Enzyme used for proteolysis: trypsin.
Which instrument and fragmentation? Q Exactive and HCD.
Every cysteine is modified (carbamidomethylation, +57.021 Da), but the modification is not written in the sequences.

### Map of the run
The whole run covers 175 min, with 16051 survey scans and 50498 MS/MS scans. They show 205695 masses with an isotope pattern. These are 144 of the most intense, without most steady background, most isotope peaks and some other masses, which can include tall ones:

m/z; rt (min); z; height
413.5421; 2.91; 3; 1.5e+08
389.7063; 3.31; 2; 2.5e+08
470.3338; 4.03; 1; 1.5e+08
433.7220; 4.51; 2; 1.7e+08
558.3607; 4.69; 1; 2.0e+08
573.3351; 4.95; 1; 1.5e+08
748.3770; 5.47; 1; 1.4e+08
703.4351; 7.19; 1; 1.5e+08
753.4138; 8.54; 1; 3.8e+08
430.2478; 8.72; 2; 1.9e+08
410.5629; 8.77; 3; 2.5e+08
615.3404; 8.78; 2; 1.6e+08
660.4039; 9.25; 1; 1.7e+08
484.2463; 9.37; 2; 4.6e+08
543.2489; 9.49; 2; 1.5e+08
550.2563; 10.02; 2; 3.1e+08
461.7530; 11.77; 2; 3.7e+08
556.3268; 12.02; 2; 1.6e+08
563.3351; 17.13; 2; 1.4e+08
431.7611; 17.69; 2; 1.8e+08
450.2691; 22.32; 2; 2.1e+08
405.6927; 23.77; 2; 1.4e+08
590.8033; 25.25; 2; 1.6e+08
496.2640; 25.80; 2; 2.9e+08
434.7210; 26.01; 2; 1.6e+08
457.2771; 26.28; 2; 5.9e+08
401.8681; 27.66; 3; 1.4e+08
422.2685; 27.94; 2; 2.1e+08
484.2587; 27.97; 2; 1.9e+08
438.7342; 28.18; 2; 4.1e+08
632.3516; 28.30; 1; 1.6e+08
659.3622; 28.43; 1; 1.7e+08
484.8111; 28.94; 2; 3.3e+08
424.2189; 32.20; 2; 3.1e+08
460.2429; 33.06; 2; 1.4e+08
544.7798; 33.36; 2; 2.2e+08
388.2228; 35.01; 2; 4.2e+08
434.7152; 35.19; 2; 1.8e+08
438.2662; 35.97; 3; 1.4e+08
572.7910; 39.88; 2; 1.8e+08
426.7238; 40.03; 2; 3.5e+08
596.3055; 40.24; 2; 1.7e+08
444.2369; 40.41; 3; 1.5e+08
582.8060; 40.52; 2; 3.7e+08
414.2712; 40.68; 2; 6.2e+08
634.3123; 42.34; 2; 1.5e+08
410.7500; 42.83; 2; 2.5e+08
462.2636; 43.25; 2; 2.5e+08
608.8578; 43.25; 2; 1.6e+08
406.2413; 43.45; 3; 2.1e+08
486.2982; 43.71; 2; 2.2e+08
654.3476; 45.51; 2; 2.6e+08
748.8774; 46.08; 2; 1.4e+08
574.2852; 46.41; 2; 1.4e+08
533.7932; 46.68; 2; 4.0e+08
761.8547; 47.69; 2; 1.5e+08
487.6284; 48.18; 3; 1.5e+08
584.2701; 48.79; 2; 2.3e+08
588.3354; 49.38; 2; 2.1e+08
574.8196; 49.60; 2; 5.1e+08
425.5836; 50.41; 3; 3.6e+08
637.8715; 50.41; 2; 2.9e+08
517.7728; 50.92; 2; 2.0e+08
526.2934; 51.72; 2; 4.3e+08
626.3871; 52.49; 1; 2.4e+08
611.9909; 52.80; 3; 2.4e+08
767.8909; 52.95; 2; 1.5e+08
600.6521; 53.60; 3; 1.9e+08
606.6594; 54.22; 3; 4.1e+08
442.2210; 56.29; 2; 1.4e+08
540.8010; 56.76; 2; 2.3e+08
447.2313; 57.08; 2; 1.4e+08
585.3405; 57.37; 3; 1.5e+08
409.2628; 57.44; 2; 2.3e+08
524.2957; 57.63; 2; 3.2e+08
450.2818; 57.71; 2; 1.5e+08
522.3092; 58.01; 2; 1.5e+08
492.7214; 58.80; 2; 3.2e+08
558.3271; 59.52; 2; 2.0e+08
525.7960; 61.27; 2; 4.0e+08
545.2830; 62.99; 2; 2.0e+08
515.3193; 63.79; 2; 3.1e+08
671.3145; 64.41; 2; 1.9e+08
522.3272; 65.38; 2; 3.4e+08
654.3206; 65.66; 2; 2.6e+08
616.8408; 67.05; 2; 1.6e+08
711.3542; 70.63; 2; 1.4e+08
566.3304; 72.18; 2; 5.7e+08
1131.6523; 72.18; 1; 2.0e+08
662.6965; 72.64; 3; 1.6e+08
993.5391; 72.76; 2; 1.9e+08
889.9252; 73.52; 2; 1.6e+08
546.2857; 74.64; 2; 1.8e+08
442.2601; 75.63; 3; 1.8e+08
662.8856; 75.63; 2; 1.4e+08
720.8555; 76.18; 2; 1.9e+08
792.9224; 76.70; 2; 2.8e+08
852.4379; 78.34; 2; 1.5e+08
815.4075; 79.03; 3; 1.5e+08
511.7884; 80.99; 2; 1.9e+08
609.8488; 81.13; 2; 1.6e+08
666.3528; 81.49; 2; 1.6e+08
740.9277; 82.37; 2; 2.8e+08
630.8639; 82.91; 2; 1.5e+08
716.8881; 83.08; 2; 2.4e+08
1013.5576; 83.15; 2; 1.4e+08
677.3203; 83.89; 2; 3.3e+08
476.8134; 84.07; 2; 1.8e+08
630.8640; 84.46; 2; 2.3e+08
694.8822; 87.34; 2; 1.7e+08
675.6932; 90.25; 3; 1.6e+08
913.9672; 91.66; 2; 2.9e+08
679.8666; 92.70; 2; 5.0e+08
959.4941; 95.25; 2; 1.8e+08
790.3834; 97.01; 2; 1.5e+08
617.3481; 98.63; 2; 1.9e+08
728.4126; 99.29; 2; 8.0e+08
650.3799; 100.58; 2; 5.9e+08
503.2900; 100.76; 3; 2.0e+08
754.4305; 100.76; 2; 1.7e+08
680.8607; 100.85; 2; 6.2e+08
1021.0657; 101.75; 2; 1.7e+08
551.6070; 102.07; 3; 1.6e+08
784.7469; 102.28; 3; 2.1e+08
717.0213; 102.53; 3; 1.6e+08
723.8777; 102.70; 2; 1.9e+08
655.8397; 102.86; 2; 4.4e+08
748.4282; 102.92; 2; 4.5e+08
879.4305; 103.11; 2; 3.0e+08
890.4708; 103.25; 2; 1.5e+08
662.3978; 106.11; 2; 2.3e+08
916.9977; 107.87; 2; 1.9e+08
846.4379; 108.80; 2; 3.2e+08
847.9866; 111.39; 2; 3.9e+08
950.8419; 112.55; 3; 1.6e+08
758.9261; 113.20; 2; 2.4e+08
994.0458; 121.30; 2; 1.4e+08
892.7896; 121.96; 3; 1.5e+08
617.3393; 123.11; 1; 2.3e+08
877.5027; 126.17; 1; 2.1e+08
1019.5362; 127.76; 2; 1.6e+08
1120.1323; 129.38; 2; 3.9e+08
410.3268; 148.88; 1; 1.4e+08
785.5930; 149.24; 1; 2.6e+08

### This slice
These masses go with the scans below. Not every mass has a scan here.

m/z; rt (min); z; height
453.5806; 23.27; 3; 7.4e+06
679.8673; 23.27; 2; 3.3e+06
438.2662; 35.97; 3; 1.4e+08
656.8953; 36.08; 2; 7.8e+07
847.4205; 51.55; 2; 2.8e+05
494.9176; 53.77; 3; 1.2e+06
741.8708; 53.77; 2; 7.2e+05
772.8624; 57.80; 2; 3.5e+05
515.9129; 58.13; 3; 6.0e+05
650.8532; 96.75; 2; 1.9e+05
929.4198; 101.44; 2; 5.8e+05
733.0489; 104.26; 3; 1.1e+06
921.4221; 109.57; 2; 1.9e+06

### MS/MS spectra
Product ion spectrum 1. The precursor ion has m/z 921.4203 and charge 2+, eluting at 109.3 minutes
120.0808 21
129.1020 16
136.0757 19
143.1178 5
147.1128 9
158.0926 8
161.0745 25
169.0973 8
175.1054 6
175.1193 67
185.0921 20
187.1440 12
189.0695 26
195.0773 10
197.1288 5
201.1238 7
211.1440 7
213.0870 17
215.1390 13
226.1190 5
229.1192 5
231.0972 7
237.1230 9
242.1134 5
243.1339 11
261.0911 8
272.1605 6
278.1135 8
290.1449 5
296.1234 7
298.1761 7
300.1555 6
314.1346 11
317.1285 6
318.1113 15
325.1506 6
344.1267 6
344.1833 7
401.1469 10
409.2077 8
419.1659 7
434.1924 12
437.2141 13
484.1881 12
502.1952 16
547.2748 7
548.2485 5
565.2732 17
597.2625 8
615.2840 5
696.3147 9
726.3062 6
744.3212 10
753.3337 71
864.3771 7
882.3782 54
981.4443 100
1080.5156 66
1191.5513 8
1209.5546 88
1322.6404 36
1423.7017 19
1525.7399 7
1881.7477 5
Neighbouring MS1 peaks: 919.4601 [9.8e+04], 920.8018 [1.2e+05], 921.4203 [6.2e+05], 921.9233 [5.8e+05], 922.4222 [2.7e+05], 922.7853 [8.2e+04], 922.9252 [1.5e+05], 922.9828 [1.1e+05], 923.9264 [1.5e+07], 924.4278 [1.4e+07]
Identified fragments: no ion series assigned
Best candidate: none found

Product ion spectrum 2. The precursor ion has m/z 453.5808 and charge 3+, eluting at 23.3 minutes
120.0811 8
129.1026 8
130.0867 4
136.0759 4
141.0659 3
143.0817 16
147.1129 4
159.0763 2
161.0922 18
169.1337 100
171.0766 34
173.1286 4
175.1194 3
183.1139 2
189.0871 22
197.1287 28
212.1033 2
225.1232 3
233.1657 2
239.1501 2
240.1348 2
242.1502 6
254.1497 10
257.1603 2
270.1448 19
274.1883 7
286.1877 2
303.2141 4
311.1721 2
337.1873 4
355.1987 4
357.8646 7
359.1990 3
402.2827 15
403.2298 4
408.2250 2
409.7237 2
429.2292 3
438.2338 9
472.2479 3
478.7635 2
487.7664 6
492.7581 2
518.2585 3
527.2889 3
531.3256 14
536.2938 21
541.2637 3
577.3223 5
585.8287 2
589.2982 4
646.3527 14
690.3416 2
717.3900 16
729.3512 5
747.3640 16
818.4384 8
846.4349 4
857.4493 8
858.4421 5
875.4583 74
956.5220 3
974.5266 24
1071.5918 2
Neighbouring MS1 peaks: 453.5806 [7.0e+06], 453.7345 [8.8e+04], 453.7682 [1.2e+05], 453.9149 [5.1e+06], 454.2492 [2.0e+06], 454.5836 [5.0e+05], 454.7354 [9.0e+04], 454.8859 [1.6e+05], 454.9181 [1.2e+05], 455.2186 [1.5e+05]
Identified fragments:
- 147.1129: y1 +K
- 303.2141: y2 +R
- 402.2827: y3 +V
- 531.3256: y4 +E
- 646.3527: y5 +D
- 717.3900: y6 +A
- 359.1990: y6++
- 818.4384: y7 +T
- 409.7237: y7++
- 875.4583: y8 +G
- 438.2338: y8++
- 974.5266: y9 +V
- 487.7664: y9++
- 536.2938: y10++ +P
- 357.8646: y10+++
- 585.8287: y11++ +V
- 189.0871: b2 +ST
- 129.1026: y1-H2O
- 130.0867: y1-NH3
- 286.1877: y2-NH3
- 257.1603: y4-H2O++
- 857.4493: y8-H2O
- 429.2292: y8-H2O++
- 956.5220: y9-H2O
- 478.7635: y9-H2O++
- 527.2889: y10-H2O++
- 171.0766: b2-H2O
- 270.1448: b3-H2O
- 161.0922: a2
- 141.0659: internal-GT-H2O
- 159.0763: internal-GT
- 169.1337: internal-VP-CO
- 197.1287: internal-VP
- 254.1497: internal-PVG
- 355.1987: internal-PVGT
- 541.2637: internal-PVGTAD
Best candidate: STVPVGTADEVRK
How sure: 99%
Could also be: nothing close

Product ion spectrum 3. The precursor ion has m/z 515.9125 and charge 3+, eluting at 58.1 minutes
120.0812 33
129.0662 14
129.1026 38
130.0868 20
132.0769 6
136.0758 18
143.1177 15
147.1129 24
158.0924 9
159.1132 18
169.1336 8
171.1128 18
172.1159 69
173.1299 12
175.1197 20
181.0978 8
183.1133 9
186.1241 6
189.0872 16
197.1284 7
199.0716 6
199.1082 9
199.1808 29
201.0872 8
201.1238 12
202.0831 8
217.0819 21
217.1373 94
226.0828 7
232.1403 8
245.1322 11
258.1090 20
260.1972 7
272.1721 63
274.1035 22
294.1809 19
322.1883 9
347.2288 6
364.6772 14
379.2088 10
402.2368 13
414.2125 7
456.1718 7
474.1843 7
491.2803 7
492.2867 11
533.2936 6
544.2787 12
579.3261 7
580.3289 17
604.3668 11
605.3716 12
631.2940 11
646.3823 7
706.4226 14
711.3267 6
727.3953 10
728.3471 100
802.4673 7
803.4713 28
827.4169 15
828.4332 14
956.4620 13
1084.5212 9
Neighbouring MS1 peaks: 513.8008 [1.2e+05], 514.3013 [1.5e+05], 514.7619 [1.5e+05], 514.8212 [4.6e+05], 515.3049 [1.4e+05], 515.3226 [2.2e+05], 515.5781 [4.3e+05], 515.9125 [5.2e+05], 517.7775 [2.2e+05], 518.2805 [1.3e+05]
Identified fragments:
- 175.1197: y1 +R
- 232.1403: y2 +G
- 379.2088: y3 +F
- 631.2940: y5 +DH
- 728.3471: y6 +P
- 364.6772: y6++
- 1084.5212: y10
- 245.1322: b2 +ML
- 158.0924: y1-NH3
- 711.3267: y6-NH3
- 217.1373: a2
- 274.1035: internal-SEG
- 120.0812: imm F
Best candidate: MLSEGGEIPDHFGR selected as M+1
How sure: 99%
Could also be: nothing close

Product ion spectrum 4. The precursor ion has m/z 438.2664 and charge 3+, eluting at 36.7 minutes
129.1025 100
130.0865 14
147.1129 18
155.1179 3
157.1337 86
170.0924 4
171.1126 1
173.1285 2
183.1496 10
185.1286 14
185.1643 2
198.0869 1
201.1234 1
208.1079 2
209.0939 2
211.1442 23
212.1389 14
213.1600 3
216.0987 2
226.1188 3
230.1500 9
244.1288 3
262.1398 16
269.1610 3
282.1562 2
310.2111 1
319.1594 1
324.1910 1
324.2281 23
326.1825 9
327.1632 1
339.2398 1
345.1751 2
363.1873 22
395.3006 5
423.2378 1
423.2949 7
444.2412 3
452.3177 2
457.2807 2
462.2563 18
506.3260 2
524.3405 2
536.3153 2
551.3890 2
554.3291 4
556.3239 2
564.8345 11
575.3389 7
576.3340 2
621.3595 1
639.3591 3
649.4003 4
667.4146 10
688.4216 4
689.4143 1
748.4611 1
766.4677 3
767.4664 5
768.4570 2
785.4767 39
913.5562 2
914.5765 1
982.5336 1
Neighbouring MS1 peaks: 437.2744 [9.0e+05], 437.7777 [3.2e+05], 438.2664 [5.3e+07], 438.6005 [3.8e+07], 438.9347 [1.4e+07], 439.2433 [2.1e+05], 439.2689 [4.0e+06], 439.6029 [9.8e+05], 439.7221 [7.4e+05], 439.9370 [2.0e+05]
Identified fragments:
- 147.1129: y1 +K
- 262.1398: y2 +D
- 363.1873: y3 +T
- 462.2563: y4 +V
- 575.3389: y5 +I
- 688.4216: y6 +L
- 785.4767: y7 +P
- 564.8345: y11++
- 185.1286: b2 +AL
- 129.1025: y1-H2O
- 130.0865: y1-NH3
- 244.1288: y2-H2O
- 345.1751: y3-H2O
- 444.2412: y4-H2O
- 767.4664: y7-H2O
- 768.4570: y7-NH3
- 556.3239: y11-NH3++
- 157.1337: a2
- 171.1126: internal-LG
- 173.1285: internal-VT-CO
- 183.1496: internal-PL-CO
- 185.1643: internal-IV-CO
- 198.0869: internal-GGT-H2O
- 201.1234: internal-VT
- 211.1442: internal-PL
- 212.1389: internal-TK-H2O
- 213.1600: internal-IV
- 216.0987: internal-GGT
- 230.1500: internal-TK
- 324.2281: internal-PLI
- 339.2398: internal-KPL
- 423.2949: internal-PLIV
- 524.3405: internal-PLIVT
Best candidate: ALGGTKPLIVTDK
How sure: 99%
Could also be: nothing close

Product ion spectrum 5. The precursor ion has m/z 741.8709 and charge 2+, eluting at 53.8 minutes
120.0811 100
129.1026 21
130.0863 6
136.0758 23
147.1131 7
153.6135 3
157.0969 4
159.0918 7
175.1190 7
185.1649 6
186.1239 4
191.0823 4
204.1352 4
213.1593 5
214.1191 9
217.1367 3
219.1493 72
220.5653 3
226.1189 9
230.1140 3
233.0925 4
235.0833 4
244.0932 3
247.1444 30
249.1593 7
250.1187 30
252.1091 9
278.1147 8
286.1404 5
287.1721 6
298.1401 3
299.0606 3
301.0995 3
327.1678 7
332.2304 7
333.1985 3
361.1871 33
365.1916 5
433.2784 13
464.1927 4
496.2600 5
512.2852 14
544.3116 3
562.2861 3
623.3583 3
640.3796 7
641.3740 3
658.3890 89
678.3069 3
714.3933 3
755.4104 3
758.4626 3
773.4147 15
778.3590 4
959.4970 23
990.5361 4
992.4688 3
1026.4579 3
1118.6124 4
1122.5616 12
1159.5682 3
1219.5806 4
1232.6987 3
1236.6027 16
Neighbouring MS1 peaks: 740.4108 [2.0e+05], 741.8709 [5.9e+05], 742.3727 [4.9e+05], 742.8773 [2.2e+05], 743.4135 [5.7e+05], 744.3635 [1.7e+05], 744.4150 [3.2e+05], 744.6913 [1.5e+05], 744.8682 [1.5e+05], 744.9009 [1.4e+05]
Identified fragments:
- 147.1131: y1 +K
- 332.2304: y3 +GK
- 433.2784: y4 +T
- 658.3890: y6 +PQ
- 773.4147: y7 +D
- 959.4970: y8 +W
- 1122.5616: y9 +Y
- 1236.6027: y10 +N
- 247.1444: b2 +FV
- 361.1871: b3 +N
- 129.1026: y1-H2O
- 130.0863: y1-NH3
- 544.3116: y5-NH3
- 640.3796: y6-H2O
- 755.4104: y7-H2O
- 1219.5806: y10-NH3
- 219.1493: a2
- 186.1239: internal-GK
- 214.1191: internal-VN
- 226.1189: internal-PQ
- 230.1140: internal-QT
- 250.1187: internal-NY-CO
- 278.1147: internal-NY
- 287.1721: internal-TGK
- 327.1678: internal-PQT
- 464.1927: internal-NYW
- 512.2852: internal-PQTGK
- 120.0811: imm F
- 136.0758: imm Y
- 159.0918: imm W
Best candidate: FVNYWDPQTGKK
How sure: 98%
Could also be: nothing close

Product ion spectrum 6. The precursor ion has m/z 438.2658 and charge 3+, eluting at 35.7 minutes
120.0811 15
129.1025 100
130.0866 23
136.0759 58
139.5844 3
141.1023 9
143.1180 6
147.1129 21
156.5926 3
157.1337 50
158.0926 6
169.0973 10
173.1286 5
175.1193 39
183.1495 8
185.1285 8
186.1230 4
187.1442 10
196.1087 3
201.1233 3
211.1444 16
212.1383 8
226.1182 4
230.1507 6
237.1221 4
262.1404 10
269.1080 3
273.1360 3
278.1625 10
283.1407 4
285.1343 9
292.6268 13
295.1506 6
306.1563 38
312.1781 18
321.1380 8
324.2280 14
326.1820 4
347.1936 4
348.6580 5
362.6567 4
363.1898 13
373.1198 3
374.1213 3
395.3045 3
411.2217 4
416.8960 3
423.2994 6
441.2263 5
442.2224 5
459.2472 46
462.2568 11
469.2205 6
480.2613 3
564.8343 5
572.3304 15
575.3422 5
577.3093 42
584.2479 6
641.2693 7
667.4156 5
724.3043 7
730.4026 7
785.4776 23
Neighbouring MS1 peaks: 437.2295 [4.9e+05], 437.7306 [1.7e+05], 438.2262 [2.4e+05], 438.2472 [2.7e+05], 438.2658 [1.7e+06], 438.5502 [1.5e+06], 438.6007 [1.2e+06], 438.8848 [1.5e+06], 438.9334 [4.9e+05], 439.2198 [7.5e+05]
Same precursor as scan 4. Shared peaks include that scan's b2, y1, y2, y3, y4, y5, y7 and y11++.
Identified fragments:
- 147.1129: y1 +K
- 262.1404: y2 +D
- 363.1898: y3 +T
- 462.2568: y4 +V
- 575.3422: y5 +I
- 785.4776: y7 +PL
- 564.8343: y11++
- 185.1285: b2 +AL
- 129.1025: y1-H2O
- 130.0866: y1-NH3
- 157.1337: a2
- 324.2280: internal-PLI
- 423.2994: internal-PLIV
Best candidate: ALGGTKPLIVTDK
How sure: 99%
Could also be: nothing close

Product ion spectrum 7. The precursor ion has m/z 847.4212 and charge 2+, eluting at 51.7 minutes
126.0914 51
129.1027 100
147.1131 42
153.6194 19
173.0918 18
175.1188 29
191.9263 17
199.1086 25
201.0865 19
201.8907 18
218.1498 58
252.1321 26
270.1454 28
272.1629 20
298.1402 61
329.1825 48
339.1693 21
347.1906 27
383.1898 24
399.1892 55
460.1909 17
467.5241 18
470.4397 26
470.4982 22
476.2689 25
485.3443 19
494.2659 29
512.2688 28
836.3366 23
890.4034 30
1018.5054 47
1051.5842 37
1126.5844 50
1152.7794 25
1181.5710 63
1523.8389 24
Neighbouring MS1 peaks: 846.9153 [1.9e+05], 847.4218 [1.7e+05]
Identified fragments:
- 147.1131: y1 +K
- 218.1498: y2 +A
- 347.1906: y3 +E
- 890.4034: y8
- 1018.5054: y9 +K
- 1181.5710: y10 +Y
- 199.1086: b2 +TP
- 270.1454: b3 +A
- 399.1892: b4 +E
- 512.2688: b5 +L
- 129.1027: y1-H2O
- 329.1825: y3-H2O
- 252.1321: b3-H2O
- 494.2659: b5-H2O
- 173.0918: internal-AE-CO
- 201.0865: internal-AE
- 298.1402: internal-PAE
Best candidate: TPAELYKEGDEIEAK selected as M+1
How sure: 99%
Could also be: nothing close

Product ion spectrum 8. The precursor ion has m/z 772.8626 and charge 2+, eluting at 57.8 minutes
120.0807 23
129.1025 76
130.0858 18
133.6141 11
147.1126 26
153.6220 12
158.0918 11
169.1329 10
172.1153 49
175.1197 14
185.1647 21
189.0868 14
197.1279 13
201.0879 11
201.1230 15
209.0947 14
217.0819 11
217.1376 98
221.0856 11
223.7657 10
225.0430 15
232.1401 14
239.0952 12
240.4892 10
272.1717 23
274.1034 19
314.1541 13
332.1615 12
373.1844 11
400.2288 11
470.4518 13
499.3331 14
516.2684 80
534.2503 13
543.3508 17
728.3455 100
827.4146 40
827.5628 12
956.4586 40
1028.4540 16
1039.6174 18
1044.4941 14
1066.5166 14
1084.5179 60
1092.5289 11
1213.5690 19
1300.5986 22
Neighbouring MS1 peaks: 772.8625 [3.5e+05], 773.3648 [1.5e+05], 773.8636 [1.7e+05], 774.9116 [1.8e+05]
Identified fragments:
- 175.1197: y1 +R
- 232.1401: y2 +G
- 516.2684: y4 +HF
- 728.3455: y6 +PD
- 1084.5179: y10
- 1213.5690: y11 +E
- 1300.5986: y12 +S
- 332.1615: b3 +MLS
- 158.0918: y1-NH3
- 1066.5166: y10-H2O
- 534.2503: y10-NH3++
- 314.1541: b3-H2O
- 217.1376: a2
- 189.0868: internal-SE-CO
- 201.1230: internal-LS
- 217.0819: internal-SE
- 274.1034: internal-SEG
- 120.0807: imm F
Best candidate: MLSEGGEIPDHFGR
How sure: 99%
Could also be: nothing close

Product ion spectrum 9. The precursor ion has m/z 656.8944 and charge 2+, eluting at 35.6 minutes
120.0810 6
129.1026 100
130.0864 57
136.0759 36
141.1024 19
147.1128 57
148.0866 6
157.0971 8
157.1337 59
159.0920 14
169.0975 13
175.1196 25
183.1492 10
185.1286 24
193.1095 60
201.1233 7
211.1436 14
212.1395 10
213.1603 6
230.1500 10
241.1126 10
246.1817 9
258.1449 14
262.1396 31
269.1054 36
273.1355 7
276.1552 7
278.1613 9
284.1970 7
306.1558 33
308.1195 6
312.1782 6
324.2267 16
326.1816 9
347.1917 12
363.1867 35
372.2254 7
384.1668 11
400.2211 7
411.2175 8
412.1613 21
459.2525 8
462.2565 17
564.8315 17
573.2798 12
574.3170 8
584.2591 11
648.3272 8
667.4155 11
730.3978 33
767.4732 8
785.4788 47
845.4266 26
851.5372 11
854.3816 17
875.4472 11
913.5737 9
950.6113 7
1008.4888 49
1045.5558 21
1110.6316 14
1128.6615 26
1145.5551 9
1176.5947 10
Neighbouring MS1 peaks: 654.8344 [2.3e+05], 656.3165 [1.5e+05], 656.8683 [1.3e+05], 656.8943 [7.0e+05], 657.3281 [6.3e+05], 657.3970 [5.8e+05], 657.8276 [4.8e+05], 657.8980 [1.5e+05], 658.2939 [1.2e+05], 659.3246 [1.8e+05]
Same neutral mass as scan 6, in a different charge state and at about the same time. Shared peaks include that scan's b2, y1, y2, y3, y4, y7 and y11++.
Identified fragments:
- 147.1128: y1 +K
- 262.1396: y2 +D
- 363.1867: y3 +T
- 462.2565: y4 +V
- 785.4788: y7 +PLI
- 913.5737: y8 +K
- 1128.6615: y11 +GGT
- 564.8315: y11++
- 185.1286: b2 +AL
- 400.2211: b5 +GGT
- 851.5372: b9
- 950.6113: b10 +V
- 129.1026: y1-H2O
- 130.0864: y1-NH3
- 767.4732: y7-H2O
- 157.1337: a2
- 372.2254: a5
- 324.2267: internal-PLI
Best candidate: ALGGTKPLIVTDK
How sure: 99%
Could also be: nothing close

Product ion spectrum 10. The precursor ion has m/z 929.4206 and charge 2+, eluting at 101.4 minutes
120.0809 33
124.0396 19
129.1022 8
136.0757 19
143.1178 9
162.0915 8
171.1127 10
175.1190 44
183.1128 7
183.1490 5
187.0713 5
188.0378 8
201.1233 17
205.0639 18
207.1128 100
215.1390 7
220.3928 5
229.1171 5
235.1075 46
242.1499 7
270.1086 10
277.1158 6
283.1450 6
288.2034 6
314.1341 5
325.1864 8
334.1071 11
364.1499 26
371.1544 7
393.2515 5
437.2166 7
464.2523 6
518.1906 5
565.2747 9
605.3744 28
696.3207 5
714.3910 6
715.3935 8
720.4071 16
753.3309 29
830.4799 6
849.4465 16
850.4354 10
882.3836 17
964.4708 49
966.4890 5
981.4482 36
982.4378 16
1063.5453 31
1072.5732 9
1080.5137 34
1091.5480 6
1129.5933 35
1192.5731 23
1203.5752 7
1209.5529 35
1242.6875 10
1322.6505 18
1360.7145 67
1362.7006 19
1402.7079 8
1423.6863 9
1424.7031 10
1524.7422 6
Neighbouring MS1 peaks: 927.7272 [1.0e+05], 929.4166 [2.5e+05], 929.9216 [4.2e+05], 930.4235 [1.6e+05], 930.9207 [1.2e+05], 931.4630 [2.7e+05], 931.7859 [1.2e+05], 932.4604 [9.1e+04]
Identified fragments: no ion series assigned
Best candidate: unknown

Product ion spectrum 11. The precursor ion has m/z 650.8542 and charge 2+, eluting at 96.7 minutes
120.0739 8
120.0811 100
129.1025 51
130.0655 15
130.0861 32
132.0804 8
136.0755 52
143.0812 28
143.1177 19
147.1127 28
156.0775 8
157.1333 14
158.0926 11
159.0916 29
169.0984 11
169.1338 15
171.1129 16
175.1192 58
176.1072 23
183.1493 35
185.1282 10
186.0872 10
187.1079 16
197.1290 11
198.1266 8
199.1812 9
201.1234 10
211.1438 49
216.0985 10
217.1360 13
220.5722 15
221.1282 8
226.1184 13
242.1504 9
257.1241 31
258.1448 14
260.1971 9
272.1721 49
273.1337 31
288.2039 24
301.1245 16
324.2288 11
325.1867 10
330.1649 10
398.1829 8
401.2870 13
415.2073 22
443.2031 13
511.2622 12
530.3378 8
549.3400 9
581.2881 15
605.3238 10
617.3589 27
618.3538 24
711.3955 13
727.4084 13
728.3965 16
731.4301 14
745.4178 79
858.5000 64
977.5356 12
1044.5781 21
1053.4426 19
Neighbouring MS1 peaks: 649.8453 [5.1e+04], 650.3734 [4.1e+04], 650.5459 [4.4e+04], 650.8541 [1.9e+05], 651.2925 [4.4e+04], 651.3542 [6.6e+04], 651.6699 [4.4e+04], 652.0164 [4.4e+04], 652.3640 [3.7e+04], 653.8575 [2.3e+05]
Identified fragments:
- 175.1192: y1 +R
- 288.2039: y2 +L
- 401.2870: y3 +L
- 530.3378: y4 +E
- 858.5000: y7 +VQT
- 1044.5781: y8 +W
- 143.0812: b2 +AA
- 257.1241: b3 +N
- 443.2031: b4 +W
- 158.0926: y1-NH3
- 415.2073: a4
- 159.0916: imm W
Best candidate: AANWVQTELLR
How sure: 90%
Could also be: nothing close

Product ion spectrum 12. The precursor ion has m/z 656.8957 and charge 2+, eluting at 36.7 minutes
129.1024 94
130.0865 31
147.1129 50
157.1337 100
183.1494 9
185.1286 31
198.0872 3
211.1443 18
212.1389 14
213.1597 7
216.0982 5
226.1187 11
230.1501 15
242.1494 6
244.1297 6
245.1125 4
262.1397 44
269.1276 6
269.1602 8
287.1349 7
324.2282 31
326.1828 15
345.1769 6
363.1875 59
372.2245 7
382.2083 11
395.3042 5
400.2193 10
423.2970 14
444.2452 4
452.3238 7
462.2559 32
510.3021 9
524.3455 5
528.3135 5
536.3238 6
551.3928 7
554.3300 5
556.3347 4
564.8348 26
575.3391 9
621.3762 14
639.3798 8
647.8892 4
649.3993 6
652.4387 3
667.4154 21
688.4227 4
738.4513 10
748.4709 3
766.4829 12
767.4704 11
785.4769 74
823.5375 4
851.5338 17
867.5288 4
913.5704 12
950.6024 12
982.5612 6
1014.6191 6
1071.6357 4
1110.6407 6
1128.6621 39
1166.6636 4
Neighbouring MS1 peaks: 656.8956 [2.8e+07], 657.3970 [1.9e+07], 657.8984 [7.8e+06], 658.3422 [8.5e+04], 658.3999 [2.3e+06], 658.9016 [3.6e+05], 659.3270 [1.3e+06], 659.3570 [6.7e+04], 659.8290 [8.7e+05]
Same neutral mass as scan 4, in a different charge state and at about the same time. Shared peaks include scan 4's y1, y2, y3, y4, y5, y6, y7 and y11++.
Identified fragments:
- 147.1129: y1 +K
- 262.1397: y2 +D
- 363.1875: y3 +T
- 462.2559: y4 +V
- 575.3391: y5 +I
- 688.4227: y6 +L
- 785.4769: y7 +P
- 913.5704: y8 +K
- 1014.6191: y9 +T
- 1071.6357: y10 +G
- 536.3238: y10++
- 1128.6621: y11 +G
- 564.8348: y11++
- 621.3762: y12++ +L
- 185.1286: b2 +AL
- 242.1494: b3 +G
- 400.2193: b5 +GT
- 528.3135: b6 +K
- 738.4513: b8 +PL
- 851.5338: b9 +I
- 950.6024: b10 +V
- 129.1024: y1-H2O
- 130.0865: y1-NH3
- 244.1297: y2-H2O
- 245.1125: y2-NH3
- 345.1769: y3-H2O
- 444.2452: y4-H2O
- 767.4704: y7-H2O
- 382.2083: b5-H2O
- 510.3021: b6-H2O
- 157.1337: a2
- 372.2245: a5
- 823.5375: a9
- 647.8892: precursor-H2O++
- 183.1494: internal-PL-CO
- 198.0872: internal-GGT-H2O
- 211.1443: internal-PL
- 212.1389: internal-TK-H2O
- 213.1597: internal-IV
- 216.0982: internal-GGT
- 230.1501: internal-TK
- 324.2282: internal-PLI
- 423.2970: internal-PLIV
- 452.3238: internal-KPLI
- 524.3455: internal-PLIVT
Best candidate: ALGGTKPLIVTDK
How sure: 99%
Could also be: nothing close

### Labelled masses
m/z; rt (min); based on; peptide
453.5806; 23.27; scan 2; STVPVGTADEVRK
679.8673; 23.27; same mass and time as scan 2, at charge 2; STVPVGTADEVRK
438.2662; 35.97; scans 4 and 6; ALGGTKPLIVTDK
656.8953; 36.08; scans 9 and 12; ALGGTKPLIVTDK
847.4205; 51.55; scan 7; TPAELYKEGDEIEAK selected as M+1
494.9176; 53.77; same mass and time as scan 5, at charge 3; FVNYWDPQTGKK
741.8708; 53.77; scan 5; FVNYWDPQTGKK
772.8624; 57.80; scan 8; MLSEGGEIPDHFGR
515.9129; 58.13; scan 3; MLSEGGEIPDHFGR selected as M+1
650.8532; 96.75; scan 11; AANWVQTELLR
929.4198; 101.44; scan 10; unlabelled
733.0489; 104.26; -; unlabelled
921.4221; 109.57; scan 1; unlabelled